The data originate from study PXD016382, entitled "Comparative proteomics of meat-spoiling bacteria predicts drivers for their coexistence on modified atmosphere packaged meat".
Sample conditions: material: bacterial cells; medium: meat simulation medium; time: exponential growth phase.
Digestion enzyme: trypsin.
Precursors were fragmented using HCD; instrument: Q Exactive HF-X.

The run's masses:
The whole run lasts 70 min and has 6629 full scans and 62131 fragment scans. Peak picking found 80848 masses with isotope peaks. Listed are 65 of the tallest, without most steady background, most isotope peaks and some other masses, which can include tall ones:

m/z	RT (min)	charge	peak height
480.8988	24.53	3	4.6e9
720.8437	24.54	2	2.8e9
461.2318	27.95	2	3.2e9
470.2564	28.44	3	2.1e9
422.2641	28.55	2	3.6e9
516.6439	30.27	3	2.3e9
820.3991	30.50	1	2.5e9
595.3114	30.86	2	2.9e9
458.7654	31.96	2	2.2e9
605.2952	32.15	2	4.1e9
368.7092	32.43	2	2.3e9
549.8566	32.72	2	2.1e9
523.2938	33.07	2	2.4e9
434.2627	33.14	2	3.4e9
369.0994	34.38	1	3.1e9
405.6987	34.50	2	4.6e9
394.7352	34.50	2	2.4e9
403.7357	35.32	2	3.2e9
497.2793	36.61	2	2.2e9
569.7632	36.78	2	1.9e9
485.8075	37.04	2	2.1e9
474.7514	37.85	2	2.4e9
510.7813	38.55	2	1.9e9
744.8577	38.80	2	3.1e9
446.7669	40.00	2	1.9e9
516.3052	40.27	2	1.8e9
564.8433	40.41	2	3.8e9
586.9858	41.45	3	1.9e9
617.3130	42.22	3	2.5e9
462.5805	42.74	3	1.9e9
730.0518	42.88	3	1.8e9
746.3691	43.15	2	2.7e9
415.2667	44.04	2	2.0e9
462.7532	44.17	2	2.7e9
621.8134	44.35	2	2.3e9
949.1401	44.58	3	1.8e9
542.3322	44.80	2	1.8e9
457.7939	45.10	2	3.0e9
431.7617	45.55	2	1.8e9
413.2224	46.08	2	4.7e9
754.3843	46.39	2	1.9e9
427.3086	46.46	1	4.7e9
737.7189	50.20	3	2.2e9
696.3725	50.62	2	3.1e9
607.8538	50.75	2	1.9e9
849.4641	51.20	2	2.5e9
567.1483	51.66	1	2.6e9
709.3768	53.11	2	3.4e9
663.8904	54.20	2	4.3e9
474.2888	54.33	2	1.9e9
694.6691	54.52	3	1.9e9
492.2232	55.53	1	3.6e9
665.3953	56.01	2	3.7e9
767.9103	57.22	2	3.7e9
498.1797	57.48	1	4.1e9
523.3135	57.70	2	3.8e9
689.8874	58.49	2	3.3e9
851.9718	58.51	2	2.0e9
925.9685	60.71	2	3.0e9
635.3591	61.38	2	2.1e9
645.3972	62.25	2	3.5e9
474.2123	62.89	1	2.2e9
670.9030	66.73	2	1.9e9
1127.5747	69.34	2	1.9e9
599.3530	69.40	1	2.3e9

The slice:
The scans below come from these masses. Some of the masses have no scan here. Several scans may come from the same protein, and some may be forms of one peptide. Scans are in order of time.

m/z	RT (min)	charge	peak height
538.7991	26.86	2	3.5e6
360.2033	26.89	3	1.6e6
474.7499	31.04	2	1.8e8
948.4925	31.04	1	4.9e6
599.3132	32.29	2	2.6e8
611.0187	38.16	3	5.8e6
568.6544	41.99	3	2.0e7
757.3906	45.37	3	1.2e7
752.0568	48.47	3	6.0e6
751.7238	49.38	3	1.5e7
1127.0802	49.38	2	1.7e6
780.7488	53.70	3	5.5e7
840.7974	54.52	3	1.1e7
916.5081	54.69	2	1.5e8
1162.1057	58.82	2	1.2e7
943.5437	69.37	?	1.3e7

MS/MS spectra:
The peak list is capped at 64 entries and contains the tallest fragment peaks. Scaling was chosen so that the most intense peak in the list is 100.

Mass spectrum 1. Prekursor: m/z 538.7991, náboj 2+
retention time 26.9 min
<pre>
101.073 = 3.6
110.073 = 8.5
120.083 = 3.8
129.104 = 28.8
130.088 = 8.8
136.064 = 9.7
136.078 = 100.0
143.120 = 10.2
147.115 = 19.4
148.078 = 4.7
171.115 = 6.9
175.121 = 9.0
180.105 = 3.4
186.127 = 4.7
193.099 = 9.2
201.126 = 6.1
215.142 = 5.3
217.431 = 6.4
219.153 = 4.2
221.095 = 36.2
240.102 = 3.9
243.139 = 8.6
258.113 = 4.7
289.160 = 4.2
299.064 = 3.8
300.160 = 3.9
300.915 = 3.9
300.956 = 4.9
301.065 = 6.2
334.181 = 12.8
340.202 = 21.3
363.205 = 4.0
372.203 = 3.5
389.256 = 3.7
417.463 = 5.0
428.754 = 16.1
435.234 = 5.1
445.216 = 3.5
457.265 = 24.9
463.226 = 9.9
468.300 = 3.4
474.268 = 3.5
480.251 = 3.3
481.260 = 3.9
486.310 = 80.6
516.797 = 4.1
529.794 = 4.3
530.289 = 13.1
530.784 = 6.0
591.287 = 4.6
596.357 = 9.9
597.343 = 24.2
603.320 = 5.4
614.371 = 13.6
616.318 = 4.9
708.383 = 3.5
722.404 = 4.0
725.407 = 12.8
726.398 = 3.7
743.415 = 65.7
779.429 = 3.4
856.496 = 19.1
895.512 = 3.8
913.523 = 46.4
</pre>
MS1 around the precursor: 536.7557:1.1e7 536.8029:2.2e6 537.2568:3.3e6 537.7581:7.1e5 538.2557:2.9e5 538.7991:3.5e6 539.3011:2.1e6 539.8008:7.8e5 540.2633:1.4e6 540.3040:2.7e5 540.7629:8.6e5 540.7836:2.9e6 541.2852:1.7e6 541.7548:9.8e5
Peptide call: YGIEQPGGKK, probability 99%
From: Phosphate/phosphite/phosphonate ABC transporter substrate-binding protein (RAK27_07230, A0AAW9JT57)
Identified fragments: 147.115 is y1+ | 389.256 is y4+ | 486.310 is y5+ | 614.371 is y6+ | 743.415 is y7+ | 856.496 is y8+ | 428.754 is y8++ | 913.523 is y9+ | 457.265 is y9++ | 221.095 is b2+ | 334.181 is b3+ | 463.226 is b4+ | 591.287 is b5+ | 129.104 is y1-H2O+ | 130.088 is y1-NH3+ | 597.343 is y6-NH3+ | 725.407 is y7-H2O+ | 363.205 is y7-H2O++ | 895.512 is y9-H2O+ | 445.216 is b4-H2O+ | 193.099 is a2+ | 529.794 is p-H2O++ | 530.289 is p-NH3++ | 143.120 is int. GI-CO | 171.115 is int. GI | 186.127 is int. GK | 215.142 is int. IE-CO | 240.102 is int. EQ-H2O | 243.139 is int. IE | 258.113 is int. EQ | 300.160 is int. GIE | 340.202 is int. PGGK | 101.073 is imm. Q | 136.078 is imm. Y

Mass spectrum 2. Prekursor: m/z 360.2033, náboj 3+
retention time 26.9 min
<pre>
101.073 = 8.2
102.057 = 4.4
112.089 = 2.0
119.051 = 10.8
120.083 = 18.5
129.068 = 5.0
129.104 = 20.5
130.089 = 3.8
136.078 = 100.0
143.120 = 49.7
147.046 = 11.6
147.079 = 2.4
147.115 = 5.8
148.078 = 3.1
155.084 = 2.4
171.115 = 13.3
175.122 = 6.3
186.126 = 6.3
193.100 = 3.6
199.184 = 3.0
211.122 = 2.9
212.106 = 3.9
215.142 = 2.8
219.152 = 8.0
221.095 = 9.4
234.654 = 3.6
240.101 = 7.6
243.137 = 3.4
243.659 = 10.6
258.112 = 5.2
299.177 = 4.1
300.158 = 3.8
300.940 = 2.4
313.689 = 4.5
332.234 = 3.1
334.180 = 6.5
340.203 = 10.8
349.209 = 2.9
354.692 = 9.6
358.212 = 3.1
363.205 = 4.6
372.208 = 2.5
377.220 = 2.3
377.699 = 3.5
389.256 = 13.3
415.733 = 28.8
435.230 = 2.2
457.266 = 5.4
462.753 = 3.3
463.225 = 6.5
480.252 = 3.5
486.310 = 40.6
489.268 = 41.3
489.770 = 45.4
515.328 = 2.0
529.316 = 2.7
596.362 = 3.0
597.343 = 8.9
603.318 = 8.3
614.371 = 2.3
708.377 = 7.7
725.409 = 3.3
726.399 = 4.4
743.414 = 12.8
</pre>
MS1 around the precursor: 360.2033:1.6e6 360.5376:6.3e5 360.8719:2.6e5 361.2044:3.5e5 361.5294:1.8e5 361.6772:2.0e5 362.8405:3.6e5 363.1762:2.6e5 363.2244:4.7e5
Peptide call: YGIEQPGGKK with an M+2 precursor, probability 99%
From: Phosphate/phosphite/phosphonate ABC transporter substrate-binding protein (RAK27_07230, A0AAW9JT57)
Identified fragments: 147.115 is y1+ | 332.234 is y3+ | 389.256 is y4+ | 486.310 is y5+ | 243.659 is y5++ | 614.371 is y6+ | 743.414 is y7+ | 372.208 is y7++ | 457.266 is y9++ | 221.095 is b2+ | 334.180 is b3+ | 463.225 is b4+ | 129.104 is y1-H2O+ | 130.089 is y1-NH3+ | 597.343 is y6-NH3+ | 299.177 is y6-NH3++ | 725.409 is y7-H2O+ | 363.205 is y7-H2O++ | 193.100 is a2+ | 435.230 is a4+ | 212.106 is int. PGG | 300.158 is int. GIE | 340.203 is int. PGGK | 101.073 is imm. Q | 102.057 is imm. E | 136.078 is imm. Y

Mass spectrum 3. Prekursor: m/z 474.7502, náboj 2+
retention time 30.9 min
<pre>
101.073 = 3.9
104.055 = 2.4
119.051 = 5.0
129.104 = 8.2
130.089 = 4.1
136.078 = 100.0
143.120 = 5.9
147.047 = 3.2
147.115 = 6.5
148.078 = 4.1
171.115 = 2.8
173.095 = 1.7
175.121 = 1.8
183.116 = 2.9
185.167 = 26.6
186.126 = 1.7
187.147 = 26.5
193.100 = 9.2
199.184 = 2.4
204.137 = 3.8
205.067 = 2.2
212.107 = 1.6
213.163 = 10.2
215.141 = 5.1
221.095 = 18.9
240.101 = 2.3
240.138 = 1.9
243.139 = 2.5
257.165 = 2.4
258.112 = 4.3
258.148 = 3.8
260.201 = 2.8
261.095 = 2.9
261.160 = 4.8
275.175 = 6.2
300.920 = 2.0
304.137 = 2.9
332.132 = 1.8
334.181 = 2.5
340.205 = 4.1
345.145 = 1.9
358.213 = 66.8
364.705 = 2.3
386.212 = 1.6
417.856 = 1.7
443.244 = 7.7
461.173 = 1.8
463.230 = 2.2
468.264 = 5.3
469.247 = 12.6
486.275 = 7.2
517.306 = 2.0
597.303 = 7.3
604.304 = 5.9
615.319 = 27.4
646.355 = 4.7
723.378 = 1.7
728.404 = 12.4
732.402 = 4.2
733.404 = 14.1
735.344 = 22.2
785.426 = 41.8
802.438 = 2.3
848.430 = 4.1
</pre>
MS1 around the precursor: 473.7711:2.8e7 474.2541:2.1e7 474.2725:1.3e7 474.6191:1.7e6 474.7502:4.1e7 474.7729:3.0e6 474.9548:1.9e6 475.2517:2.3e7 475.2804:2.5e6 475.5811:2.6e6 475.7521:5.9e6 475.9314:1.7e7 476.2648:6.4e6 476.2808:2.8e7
Compared with scan 1, this peptide measures about 128.10 Da lighter. Recurring here: that scan's b2+, b3+ and y1+. Moved by the same mass: scan 1's y4+ to 261.160 (y3+ here), y5+ to 358.213 (y4+ here), y6+ to 486.275 (y5+ here), y7+ to 615.319 (y6+ here), y8+ to 728.404 (y7+ here).
Peptide call: YGIEQPGGK, probability 99%
From: Phosphate/phosphite/phosphonate ABC transporter substrate-binding protein (RAK27_07230, A0AAW9JT57)
Identified fragments: 147.115 is y1+ | 204.137 is y2+ | 261.160 is y3+ | 358.213 is y4+ | 486.275 is y5+ | 615.319 is y6+ | 728.404 is y7+ | 364.705 is y7++ | 785.426 is y8+ | 221.095 is b2+ | 334.181 is b3+ | 129.104 is y1-H2O+ | 130.089 is y1-NH3+ | 186.126 is y2-H2O+ | 340.205 is y4-H2O+ | 469.247 is y5-NH3+ | 597.303 is y6-H2O+ | 193.100 is a2+ | 143.120 is int. GI-CO | 171.115 is int. GI | 212.107 is int. PGG | 215.141 is int. IE-CO | 240.101 is int. EQ-H2O | 243.139 is int. IE | 258.112 is int. EQ | 101.073 is imm. Q | 136.078 is imm. Y

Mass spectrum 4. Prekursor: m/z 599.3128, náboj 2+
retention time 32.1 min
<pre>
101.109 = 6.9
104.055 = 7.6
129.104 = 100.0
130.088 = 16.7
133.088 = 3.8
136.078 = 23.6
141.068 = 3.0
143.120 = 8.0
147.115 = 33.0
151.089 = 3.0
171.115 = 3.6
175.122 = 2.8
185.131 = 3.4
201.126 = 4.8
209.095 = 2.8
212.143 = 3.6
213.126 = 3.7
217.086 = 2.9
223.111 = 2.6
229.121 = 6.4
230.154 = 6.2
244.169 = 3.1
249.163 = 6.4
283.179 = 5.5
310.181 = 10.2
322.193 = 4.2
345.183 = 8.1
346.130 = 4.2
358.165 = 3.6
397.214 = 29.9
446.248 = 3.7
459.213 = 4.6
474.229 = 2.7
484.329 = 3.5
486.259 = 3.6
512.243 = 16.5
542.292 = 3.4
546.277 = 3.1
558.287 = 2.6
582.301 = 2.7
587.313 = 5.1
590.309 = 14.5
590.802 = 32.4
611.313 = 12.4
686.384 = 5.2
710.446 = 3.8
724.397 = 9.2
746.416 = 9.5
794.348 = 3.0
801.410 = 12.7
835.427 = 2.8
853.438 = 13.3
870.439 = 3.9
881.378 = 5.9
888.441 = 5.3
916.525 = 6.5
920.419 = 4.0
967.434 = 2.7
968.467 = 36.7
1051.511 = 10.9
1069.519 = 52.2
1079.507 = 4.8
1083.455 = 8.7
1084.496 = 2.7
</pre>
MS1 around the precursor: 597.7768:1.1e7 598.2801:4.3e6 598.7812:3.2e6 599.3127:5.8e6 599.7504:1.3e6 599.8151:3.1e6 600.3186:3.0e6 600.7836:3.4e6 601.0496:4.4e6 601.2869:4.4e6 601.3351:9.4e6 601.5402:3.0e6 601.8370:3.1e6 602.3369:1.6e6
Peptide call: KTDELVDSYK, probability 99%
From: Phosphate/phosphite/phosphonate ABC transporter substrate-binding protein (RAK27_07230, A0AAW9JT57)
Identified fragments: 147.115 is y1+ | 310.181 is y2+ | 397.214 is y3+ | 512.243 is y4+ | 611.313 is y5+ | 724.397 is y6+ | 853.438 is y7+ | 968.467 is y8+ | 1069.519 is y9+ | 230.154 is b2+ | 345.183 is b3+ | 474.229 is b4+ | 587.313 is b5+ | 686.384 is b6+ | 801.410 is b7+ | 888.441 is b8+ | 1051.511 is b9+ | 129.104 is y1-H2O+ | 130.088 is y1-NH3+ | 835.427 is y7-H2O+ | 212.143 is b2-H2O+ | 213.126 is b2-NH3+ | 870.439 is b8-H2O+ | 101.109 is a1+ | 590.309 is p-H2O++ | 590.802 is p-NH3++ | 217.086 is int. TD | 346.130 is int. TDE | 358.165 is int. DEL | 459.213 is int. TDEL | 136.078 is imm. Y

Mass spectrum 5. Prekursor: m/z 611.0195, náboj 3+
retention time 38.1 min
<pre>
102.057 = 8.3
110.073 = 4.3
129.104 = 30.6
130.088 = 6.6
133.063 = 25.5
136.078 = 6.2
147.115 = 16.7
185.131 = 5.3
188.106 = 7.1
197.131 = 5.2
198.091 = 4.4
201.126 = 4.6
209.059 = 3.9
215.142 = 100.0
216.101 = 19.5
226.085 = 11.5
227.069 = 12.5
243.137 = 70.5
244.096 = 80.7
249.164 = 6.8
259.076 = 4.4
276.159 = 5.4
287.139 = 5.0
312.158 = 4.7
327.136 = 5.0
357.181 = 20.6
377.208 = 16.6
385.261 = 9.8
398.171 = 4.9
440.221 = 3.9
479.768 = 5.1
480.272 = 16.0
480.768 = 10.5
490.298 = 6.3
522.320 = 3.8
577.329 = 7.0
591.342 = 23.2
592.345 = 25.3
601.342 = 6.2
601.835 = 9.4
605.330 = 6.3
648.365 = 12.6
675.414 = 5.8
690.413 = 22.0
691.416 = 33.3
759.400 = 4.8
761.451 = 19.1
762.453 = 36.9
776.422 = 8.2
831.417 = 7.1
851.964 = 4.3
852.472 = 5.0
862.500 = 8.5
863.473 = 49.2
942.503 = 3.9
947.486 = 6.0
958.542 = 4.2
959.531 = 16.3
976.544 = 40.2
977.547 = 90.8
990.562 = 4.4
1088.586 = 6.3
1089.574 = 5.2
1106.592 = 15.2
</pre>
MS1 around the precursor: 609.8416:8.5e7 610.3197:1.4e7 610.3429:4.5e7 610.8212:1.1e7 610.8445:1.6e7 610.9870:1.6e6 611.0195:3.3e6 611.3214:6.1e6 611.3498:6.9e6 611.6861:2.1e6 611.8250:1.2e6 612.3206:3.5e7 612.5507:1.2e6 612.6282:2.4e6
Peptide call: KAGVDIEKSDITTVQVK, probability 90%
From: Phosphate/phosphite/phosphonate ABC transporter substrate-binding protein (RAK27_07230, A0AAW9JT57)
Identified fragments: 147.115 is y1+ | 675.414 is y6+ | 990.562 is y9+ | 851.964 is y16++ | 130.088 is y1-NH3+ | 605.330 is p-NH3+++ | 852.472 is y16++ isotope

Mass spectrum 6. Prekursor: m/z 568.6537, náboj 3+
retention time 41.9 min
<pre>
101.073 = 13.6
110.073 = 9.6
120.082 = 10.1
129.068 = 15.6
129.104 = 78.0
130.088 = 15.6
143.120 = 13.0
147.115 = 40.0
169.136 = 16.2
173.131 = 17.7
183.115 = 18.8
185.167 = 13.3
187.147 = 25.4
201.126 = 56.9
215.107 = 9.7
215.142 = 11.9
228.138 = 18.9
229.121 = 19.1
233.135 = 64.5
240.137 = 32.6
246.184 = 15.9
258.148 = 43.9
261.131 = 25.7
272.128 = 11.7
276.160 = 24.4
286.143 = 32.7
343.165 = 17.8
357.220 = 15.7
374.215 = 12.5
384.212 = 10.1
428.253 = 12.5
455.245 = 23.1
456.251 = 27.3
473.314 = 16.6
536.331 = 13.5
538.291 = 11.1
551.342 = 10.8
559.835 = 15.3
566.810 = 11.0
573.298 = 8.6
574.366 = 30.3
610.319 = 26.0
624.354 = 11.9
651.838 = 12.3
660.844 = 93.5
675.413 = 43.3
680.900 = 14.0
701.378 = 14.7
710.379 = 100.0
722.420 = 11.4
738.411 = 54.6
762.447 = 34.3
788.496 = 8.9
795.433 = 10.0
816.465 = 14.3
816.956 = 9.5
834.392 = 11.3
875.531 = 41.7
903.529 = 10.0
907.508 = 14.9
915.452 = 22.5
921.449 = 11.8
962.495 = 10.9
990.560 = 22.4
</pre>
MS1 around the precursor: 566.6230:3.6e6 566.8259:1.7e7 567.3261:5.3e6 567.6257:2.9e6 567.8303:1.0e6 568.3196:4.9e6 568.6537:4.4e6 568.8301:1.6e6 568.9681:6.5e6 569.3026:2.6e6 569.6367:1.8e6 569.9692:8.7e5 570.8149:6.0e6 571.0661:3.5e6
Peptide call: AGVDIEKSDITTVQVK with an M+1 precursor, probability 99%
From: Phosphate/phosphite/phosphonate ABC transporter substrate-binding protein (RAK27_07230, A0AAW9JT57)
Identified fragments: 147.115 is y1+ | 246.184 is y2+ | 473.314 is y4+ | 574.366 is y5+ | 675.413 is y6+ | 788.496 is y7+ | 903.529 is y8+ | 990.560 is y9+ | 559.835 is y10++ | 624.354 is y11++ | 680.900 is y12++ | 738.411 is y13++ | 129.068 is b2+ | 228.138 is b3+ | 343.165 is b4+ | 456.251 is b5+ | 915.452 is b9+ | 129.104 is y1-H2O+ | 130.088 is y1-NH3+ | 357.220 is y3-NH3+ | 101.073 is a2+ | 428.253 is a5+ | 272.128 is int. GVD

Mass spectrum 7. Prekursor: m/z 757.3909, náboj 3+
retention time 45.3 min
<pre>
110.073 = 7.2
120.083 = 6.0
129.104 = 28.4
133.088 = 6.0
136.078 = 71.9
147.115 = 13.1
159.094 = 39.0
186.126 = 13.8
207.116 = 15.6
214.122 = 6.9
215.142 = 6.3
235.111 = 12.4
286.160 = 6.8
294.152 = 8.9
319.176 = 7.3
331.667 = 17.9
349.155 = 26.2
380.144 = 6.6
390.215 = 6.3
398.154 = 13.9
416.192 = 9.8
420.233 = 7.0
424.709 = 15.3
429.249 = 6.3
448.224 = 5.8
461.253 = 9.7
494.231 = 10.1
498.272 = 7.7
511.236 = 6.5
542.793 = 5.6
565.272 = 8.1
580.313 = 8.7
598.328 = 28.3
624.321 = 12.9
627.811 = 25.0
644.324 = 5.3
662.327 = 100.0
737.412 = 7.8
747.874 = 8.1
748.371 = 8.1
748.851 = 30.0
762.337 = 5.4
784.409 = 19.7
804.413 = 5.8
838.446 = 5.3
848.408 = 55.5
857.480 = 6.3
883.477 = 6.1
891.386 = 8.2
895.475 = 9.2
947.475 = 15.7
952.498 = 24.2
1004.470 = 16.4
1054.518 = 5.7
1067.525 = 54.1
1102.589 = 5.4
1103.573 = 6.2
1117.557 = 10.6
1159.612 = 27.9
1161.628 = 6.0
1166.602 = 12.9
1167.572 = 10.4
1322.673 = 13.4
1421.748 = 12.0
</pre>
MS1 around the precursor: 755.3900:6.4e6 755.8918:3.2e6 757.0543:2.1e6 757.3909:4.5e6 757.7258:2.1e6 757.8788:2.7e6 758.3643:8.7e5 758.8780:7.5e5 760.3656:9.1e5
Peptide call: KIATQDVTSSAGYVWPAAEM(ox)K with an M+1 precursor, probability 99%
From: Phosphate/phosphite/phosphonate ABC transporter substrate-binding protein (RAK27_07230, A0AAW9JT57)
Identified fragments: 147.115 is y1+ | 294.152 is y2+ | 494.231 is y4+ | 565.272 is y5+ | 662.327 is y6+ | 331.667 is y6++ | 848.408 is y7+ | 424.709 is y7++ | 947.475 is y8+ | 1167.572 is y10+ | 857.480 is b8+ | 429.249 is b8++ | 1102.589 is b11+ | 1159.612 is b12+ | 580.313 is b12++ | 1322.673 is b13+ | 1421.748 is b14+ | 804.413 is b15++ | 129.104 is y1-H2O+ | 598.328 is y6-CH4SO+ | 784.409 is y7-CH4SO+ | 416.192 is y7-NH3++ | 883.477 is y8-CH4SO+ | 1103.573 is y10-CH4SO+ | 748.851 is y14-NH3++ | 542.793 is b11-H2O++ | 286.160 is int. VW | 136.078 is imm. Y | 159.094 is imm. W

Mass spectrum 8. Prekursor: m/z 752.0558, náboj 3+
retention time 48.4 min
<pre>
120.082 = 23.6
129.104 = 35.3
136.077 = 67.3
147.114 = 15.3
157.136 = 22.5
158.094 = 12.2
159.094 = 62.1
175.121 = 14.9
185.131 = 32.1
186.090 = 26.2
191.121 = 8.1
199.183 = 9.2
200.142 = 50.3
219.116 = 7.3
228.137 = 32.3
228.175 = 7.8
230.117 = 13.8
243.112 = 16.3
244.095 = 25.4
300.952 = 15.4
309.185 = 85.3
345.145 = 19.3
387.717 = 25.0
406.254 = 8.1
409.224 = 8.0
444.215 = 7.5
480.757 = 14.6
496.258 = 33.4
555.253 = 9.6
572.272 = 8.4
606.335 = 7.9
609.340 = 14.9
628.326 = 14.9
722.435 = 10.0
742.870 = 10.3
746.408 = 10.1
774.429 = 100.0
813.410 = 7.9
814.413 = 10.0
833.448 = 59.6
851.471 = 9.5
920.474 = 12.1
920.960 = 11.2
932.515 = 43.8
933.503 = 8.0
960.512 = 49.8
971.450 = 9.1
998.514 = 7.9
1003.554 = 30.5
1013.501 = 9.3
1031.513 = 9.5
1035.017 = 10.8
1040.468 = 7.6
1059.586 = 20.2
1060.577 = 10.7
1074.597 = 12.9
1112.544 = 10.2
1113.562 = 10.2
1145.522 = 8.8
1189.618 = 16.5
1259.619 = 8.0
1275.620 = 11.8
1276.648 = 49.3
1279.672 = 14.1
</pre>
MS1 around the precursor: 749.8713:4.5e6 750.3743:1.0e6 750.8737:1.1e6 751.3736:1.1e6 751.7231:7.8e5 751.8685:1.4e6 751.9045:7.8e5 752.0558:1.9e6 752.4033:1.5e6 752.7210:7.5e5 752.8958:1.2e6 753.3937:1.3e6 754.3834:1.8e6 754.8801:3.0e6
Peptide call: IATQDVTSSAGYVWPAAEMKK with an M+1 precursor, probability 99%
From: Phosphate/phosphite/phosphonate ABC transporter substrate-binding protein (RAK27_07230, A0AAW9JT57)
Identified fragments: 147.114 is y1+ | 406.254 is y3+ | 606.335 is y5+ | 774.429 is y7+ | 387.717 is y7++ | 960.512 is y8+ | 480.757 is y8++ | 1059.586 is y9+ | 1279.672 is y11+ | 813.410 is y15++ | 920.474 is y17++ | 1035.017 is y19++ | 185.131 is b2+ | 1031.513 is b11+ | 129.104 is y1-H2O+ | 1013.501 is b11-H2O+ | 157.136 is a2+ | 345.145 is int. TQD | 444.215 is int. TQDV | 136.077 is imm. Y | 159.094 is imm. W

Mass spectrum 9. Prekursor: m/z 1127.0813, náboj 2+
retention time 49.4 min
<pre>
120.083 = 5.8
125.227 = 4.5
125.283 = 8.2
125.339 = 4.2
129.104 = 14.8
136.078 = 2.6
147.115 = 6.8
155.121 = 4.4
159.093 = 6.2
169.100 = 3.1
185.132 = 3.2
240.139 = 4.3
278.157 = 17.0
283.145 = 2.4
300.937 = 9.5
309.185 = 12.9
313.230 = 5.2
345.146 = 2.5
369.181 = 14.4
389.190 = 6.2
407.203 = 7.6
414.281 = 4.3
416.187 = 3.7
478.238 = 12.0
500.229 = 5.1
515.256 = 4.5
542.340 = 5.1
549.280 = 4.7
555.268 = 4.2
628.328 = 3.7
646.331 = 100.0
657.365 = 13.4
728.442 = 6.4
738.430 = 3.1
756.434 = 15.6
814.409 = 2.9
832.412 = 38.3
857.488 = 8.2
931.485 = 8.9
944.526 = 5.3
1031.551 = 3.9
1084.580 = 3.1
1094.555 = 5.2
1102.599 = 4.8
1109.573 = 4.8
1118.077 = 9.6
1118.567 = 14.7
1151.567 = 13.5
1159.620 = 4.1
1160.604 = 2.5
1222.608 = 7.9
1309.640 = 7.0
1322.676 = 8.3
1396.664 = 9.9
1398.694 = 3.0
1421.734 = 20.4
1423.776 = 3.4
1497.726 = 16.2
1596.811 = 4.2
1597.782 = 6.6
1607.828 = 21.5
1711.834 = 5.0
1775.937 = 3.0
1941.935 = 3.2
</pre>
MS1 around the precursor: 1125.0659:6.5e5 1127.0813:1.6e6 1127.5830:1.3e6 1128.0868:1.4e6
Peptide call: KIATQDVTSSAGYVWPAAEMK, probability 99%
From: Phosphate/phosphite/phosphonate ABC transporter substrate-binding protein (RAK27_07230, A0AAW9JT57)
Identified fragments: 147.115 is y1+ | 278.157 is y2+ | 407.203 is y3+ | 478.238 is y4+ | 549.280 is y5+ | 646.331 is y6+ | 832.412 is y7+ | 931.485 is y8+ | 1094.555 is y9+ | 1151.567 is y10+ | 1222.608 is y11+ | 1309.640 is y12+ | 1396.664 is y13+ | 1497.726 is y14+ | 1711.834 is y16+ | 313.230 is b3+ | 414.281 is b4+ | 542.340 is b5+ | 657.365 is b6+ | 756.434 is b7+ | 857.488 is b8+ | 944.526 is b9+ | 1031.551 is b10+ | 1102.599 is b11+ | 1159.620 is b12+ | 1322.676 is b13+ | 1421.734 is b14+ | 1607.828 is b15+ | 1775.937 is b17+ | 129.104 is y1-H2O+ | 389.190 is y3-H2O+ | 814.409 is y7-H2O+ | 738.430 is b7-H2O+ | 1084.580 is b11-H2O+ | 728.442 is a7+ | 1118.077 is p-H2O++ | 1118.567 is p-NH3++ | 169.100 is int. PA | 185.132 is int. IA | 240.139 is int. PAA | 345.146 is int. TQD | 369.181 is int. PAAE | 136.078 is imm. Y | 159.093 is imm. W

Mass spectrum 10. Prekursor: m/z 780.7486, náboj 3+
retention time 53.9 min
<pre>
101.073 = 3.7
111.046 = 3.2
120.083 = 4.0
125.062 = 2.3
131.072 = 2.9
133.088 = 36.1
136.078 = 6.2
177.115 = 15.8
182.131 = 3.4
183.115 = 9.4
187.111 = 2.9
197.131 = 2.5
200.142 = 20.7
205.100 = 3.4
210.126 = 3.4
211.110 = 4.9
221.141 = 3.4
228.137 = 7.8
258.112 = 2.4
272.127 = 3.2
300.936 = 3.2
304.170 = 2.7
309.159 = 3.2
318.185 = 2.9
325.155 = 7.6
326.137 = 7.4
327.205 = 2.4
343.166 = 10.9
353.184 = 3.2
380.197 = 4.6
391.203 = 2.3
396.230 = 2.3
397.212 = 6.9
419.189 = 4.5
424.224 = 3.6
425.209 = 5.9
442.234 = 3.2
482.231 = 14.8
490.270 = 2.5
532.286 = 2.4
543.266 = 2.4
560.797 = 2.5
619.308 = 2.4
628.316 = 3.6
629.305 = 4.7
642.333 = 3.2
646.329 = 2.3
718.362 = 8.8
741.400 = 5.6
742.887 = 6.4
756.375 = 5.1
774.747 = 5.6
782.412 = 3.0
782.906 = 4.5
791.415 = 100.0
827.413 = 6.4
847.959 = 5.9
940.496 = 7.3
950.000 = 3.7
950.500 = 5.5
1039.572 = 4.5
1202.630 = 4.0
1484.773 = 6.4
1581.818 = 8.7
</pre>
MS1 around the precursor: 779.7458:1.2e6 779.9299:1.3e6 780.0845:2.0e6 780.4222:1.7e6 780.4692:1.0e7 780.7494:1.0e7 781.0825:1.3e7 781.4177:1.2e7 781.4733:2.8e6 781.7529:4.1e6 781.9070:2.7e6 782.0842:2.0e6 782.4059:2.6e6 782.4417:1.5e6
Peptide call: QVDVGFLPPNAYVLAHEQSGAK, probability 99%
From: Phosphate/phosphite/phosphonate ABC transporter substrate-binding protein (RAK27_07230, A0AAW9JT57)
Identified fragments: 490.270 is y5+ | 619.308 is y6+ | 756.375 is y7+ | 827.413 is y8+ | 940.496 is y9+ | 1039.572 is y10+ | 1202.630 is y11+ | 1484.773 is y14+ | 742.887 is y14++ | 1581.818 is y15+ | 791.415 is y15++ | 847.959 is y16++ | 950.000 is y18++ | 228.137 is b2+ | 343.166 is b3+ | 442.234 is b4+ | 646.329 is b6+ | 782.412 is y15-H2O++ | 782.906 is y15-NH3++ | 210.126 is b2-H2O+ | 211.110 is b2-NH3+ | 325.155 is b3-H2O+ | 326.137 is b3-NH3+ | 424.224 is b4-H2O+ | 425.209 is b4-NH3+ | 482.231 is b5-NH3+ | 628.316 is b6-H2O+ | 629.305 is b6-NH3+ | 741.400 is b7-H2O+ | 101.073 is a1+ | 200.142 is a2+ | 774.747 is p-H2O+++ | 205.100 is int. GF | 258.112 is int. EQ | 272.127 is int. DVG | 304.170 is int. VGF | 309.159 is int. PPN | 318.185 is int. GFL | 380.197 is int. PPNA | 543.266 is int. PPNAY | 642.333 is int. PPNAYV | 120.083 is imm. F | 136.078 is imm. Y | 950.500 is y18++ isotope

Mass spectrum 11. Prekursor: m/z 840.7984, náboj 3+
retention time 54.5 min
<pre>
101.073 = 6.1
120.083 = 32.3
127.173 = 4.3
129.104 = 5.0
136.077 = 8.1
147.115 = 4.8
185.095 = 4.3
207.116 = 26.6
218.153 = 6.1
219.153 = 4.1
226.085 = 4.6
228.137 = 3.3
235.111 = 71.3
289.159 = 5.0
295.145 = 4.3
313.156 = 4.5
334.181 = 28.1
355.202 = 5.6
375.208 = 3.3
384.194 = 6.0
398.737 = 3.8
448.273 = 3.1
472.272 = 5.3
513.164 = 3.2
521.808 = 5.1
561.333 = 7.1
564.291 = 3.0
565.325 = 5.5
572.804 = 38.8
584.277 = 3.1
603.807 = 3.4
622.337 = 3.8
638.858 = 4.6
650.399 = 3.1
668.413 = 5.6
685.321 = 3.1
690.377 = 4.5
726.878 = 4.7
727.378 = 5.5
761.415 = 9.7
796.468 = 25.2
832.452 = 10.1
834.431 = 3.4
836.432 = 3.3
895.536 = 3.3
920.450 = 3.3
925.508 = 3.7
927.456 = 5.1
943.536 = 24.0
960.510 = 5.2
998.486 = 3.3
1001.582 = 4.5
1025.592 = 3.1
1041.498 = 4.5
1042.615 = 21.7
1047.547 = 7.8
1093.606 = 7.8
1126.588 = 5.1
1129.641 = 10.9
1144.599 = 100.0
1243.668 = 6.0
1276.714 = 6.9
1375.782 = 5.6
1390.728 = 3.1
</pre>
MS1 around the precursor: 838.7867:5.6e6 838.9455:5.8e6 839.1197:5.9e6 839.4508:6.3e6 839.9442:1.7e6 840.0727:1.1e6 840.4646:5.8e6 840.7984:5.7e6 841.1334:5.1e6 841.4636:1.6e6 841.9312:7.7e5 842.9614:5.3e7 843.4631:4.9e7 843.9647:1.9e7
Peptide call: AYVPEKLTVQFVPSQAAETLEAK with an M+1 precursor, probability 99%
From: Phosphate/phosphite/phosphonate ABC transporter substrate-binding protein (RAK27_07230, A0AAW9JT57)
Identified fragments: 147.115 is y1+ | 218.153 is y2+ | 561.333 is y5+ | 690.377 is y6+ | 761.415 is y7+ | 832.452 is y8+ | 960.510 is y9+ | 1047.547 is y10+ | 1144.599 is y11+ | 572.804 is y11++ | 1243.668 is y12+ | 622.337 is y12++ | 1390.728 is y13+ | 1093.606 is y20++ | 235.111 is b2+ | 334.181 is b3+ | 1001.582 is b9+ | 1129.641 is b10+ | 565.325 is b10++ | 1276.714 is b11+ | 638.858 is b11++ | 1375.782 is b12+ | 129.104 is y1-H2O+ | 1126.588 is y11-H2O+ | 564.291 is y11-NH3++ | 207.116 is a2+ | 185.095 is int. PS | 228.137 is int. VQ | 295.145 is int. PSQ-H2O | 313.156 is int. PSQ | 355.202 is int. PEK | 375.208 is int. VQF | 384.194 is int. PSQA | 584.277 is int. PSQAAE | 101.073 is imm. Q | 120.083 is imm. F | 136.077 is imm. Y

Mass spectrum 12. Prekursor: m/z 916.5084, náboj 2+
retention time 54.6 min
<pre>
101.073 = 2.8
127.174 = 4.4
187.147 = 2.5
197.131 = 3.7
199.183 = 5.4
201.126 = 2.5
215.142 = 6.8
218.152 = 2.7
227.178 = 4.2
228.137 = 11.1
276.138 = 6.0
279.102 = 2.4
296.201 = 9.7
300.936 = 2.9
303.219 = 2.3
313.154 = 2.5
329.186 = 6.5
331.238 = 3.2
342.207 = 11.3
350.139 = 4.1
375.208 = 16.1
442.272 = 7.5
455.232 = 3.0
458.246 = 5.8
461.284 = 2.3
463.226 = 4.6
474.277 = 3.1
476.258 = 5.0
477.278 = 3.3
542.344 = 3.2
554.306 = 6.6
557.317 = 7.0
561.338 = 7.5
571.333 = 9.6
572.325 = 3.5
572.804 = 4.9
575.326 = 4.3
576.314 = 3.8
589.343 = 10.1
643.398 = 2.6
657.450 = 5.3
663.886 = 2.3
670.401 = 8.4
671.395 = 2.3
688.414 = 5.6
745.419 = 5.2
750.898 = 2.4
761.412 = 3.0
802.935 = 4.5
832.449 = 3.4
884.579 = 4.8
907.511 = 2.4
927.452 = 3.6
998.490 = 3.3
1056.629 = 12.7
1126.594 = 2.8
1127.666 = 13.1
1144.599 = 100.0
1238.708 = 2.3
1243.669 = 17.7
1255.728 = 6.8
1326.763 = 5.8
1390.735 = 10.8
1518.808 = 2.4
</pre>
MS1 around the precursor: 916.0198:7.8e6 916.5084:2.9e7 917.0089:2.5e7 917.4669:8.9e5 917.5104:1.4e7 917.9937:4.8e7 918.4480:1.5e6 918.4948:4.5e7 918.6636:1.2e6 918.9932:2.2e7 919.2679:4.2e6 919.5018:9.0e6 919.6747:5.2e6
Peptide call: LTVQFVPSQAAETLEAK, probability 99%
From: Phosphate/phosphite/phosphonate ABC transporter substrate-binding protein (RAK27_07230, A0AAW9JT57)
Identified fragments: 218.152 is y2+ | 761.412 is y7+ | 832.449 is y8+ | 1144.599 is y11+ | 572.804 is y11++ | 1243.669 is y12+ | 1390.735 is y13+ | 1518.808 is y14+ | 215.142 is b2+ | 442.272 is b4+ | 589.343 is b5+ | 688.414 is b6+ | 201.126 is y2-NH3+ | 329.186 is y3-H2O+ | 1126.594 is y11-H2O+ | 750.898 is y14-H2O++ | 197.131 is b2-H2O+ | 296.201 is b3-H2O+ | 571.333 is b5-H2O+ | 670.401 is b6-H2O+ | 187.147 is a2+ | 228.137 is int. VQ | 276.138 is int. QF | 313.154 is int. PSQ | 375.208 is int. VQF | 455.232 is int. PSQAA | 474.277 is int. VQFV | 476.258 is int. TVQF | 101.073 is imm. Q

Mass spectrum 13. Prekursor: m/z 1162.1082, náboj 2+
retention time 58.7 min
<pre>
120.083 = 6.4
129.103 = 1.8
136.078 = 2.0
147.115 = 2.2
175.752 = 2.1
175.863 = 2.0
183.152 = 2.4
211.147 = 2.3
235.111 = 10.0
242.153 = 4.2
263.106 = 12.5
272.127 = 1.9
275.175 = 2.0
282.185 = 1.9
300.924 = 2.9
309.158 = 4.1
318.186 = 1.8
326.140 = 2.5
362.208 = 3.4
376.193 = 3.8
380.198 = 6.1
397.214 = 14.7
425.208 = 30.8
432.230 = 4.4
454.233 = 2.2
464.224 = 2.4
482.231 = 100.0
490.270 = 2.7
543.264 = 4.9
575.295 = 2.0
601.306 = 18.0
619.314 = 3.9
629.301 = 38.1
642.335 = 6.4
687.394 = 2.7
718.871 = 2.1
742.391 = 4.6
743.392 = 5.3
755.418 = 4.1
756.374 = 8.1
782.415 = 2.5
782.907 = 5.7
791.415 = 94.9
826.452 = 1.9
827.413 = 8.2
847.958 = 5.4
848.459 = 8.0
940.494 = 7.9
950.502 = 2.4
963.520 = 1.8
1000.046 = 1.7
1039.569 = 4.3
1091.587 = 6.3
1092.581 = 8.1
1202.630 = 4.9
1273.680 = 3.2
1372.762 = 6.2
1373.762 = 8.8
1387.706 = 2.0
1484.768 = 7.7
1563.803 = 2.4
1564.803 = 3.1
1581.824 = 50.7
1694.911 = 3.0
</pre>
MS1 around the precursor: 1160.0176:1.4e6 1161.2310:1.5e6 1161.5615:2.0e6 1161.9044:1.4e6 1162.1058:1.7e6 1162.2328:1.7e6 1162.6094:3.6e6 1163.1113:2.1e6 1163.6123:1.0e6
Relative to scan 10, this peptide measures about 17.02 Da lighter. Recurring here: scan 10's y8+, y9+, y10+, y11+, y14+, y15+, y15++ and y16++. Shifted by that mass: that scan's b3+ to 326.140, b4+ to 425.208, b6+ to 629.301.
Peptide call: (pyro)-QVDVGFLPPNAYVLAHEQSGAK, probability 99%
From: Phosphate/phosphite/phosphonate ABC transporter substrate-binding protein (RAK27_07230, A0AAW9JT57)
Identified fragments: 147.115 is y1+ | 275.175 is y3+ | 362.208 is y4+ | 490.270 is y5+ | 619.314 is y6+ | 756.374 is y7+ | 827.413 is y8+ | 940.494 is y9+ | 1039.569 is y10+ | 1202.630 is y11+ | 1273.680 is y12+ | 1387.706 is y13+ | 1484.768 is y14+ | 1581.824 is y15+ | 791.415 is y15++ | 1694.911 is y16+ | 847.958 is y16++ | 326.140 is b3+ | 425.208 is b4+ | 482.231 is b5+ | 629.301 is b6+ | 742.391 is b7+ | 129.103 is y1-H2O+ | 601.306 is y6-H2O+ | 1563.803 is y15-H2O+ | 1564.803 is y15-NH3+ | 782.415 is y15-H2O++ | 782.907 is y15-NH3++ | 464.224 is b5-H2O+ | 397.214 is a4+ | 454.233 is a5+ | 183.152 is int. LP-CO | 211.147 is int. LP | 235.111 is int. AY | 272.127 is int. DVG | 309.158 is int. PPN | 318.186 is int. GFL | 380.198 is int. PPNA | 543.264 is int. PPNAY | 642.335 is int. PPNAYV | 120.083 is imm. F | 136.078 is imm. Y | 848.459 is y16++ isotope

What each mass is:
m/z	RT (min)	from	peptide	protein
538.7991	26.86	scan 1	YGIEQPGGKK	Phosphate/phosphite/phosphonate ABC transporter substrate-binding protein (A0AAW9JT57)
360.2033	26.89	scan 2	YGIEQPGGKK with an M+2 precursor	Phosphate/phosphite/phosphonate ABC transporter substrate-binding protein (A0AAW9JT57)
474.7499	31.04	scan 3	YGIEQPGGK	Phosphate/phosphite/phosphonate ABC transporter substrate-binding protein (A0AAW9JT57)
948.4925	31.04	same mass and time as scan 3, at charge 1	YGIEQPGGK	Phosphate/phosphite/phosphonate ABC transporter substrate-binding protein (A0AAW9JT57)
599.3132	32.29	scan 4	KTDELVDSYK	Phosphate/phosphite/phosphonate ABC transporter substrate-binding protein (A0AAW9JT57)
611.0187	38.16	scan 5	KAGVDIEKSDITTVQVK	Phosphate/phosphite/phosphonate ABC transporter substrate-binding protein (A0AAW9JT57)
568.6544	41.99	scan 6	AGVDIEKSDITTVQVK with an M+1 precursor	Phosphate/phosphite/phosphonate ABC transporter substrate-binding protein (A0AAW9JT57)
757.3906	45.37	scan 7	KIATQDVTSSAGYVWPAAEM(ox)K with an M+1 precursor	Phosphate/phosphite/phosphonate ABC transporter substrate-binding protein (A0AAW9JT57)
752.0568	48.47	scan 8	IATQDVTSSAGYVWPAAEMKK with an M+1 precursor	Phosphate/phosphite/phosphonate ABC transporter substrate-binding protein (A0AAW9JT57)
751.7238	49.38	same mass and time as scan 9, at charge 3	KIATQDVTSSAGYVWPAAEMK	Phosphate/phosphite/phosphonate ABC transporter substrate-binding protein (A0AAW9JT57)
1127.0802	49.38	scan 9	KIATQDVTSSAGYVWPAAEMK	Phosphate/phosphite/phosphonate ABC transporter substrate-binding protein (A0AAW9JT57)
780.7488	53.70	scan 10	QVDVGFLPPNAYVLAHEQSGAK	Phosphate/phosphite/phosphonate ABC transporter substrate-binding protein (A0AAW9JT57)
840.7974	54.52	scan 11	AYVPEKLTVQFVPSQAAETLEAK with an M+1 precursor	Phosphate/phosphite/phosphonate ABC transporter substrate-binding protein (A0AAW9JT57)
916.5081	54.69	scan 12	LTVQFVPSQAAETLEAK	Phosphate/phosphite/phosphonate ABC transporter substrate-binding protein (A0AAW9JT57)
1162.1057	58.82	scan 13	(pyro)-QVDVGFLPPNAYVLAHEQSGAK	Phosphate/phosphite/phosphonate ABC transporter substrate-binding protein (A0AAW9JT57)
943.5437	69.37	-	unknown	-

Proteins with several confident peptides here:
- Scans 1, 2, 3, 4, 5, 6, 7, 8, 9, 10, 11, 12 and 13: 10 peptides of Phosphate/phosphite/phosphonate ABC transporter substrate-binding protein (RAK27_07230, A0AAW9JT57). These scans cover residues 35-57, 92-113, 121-139 and 160-197 of its 309 residues.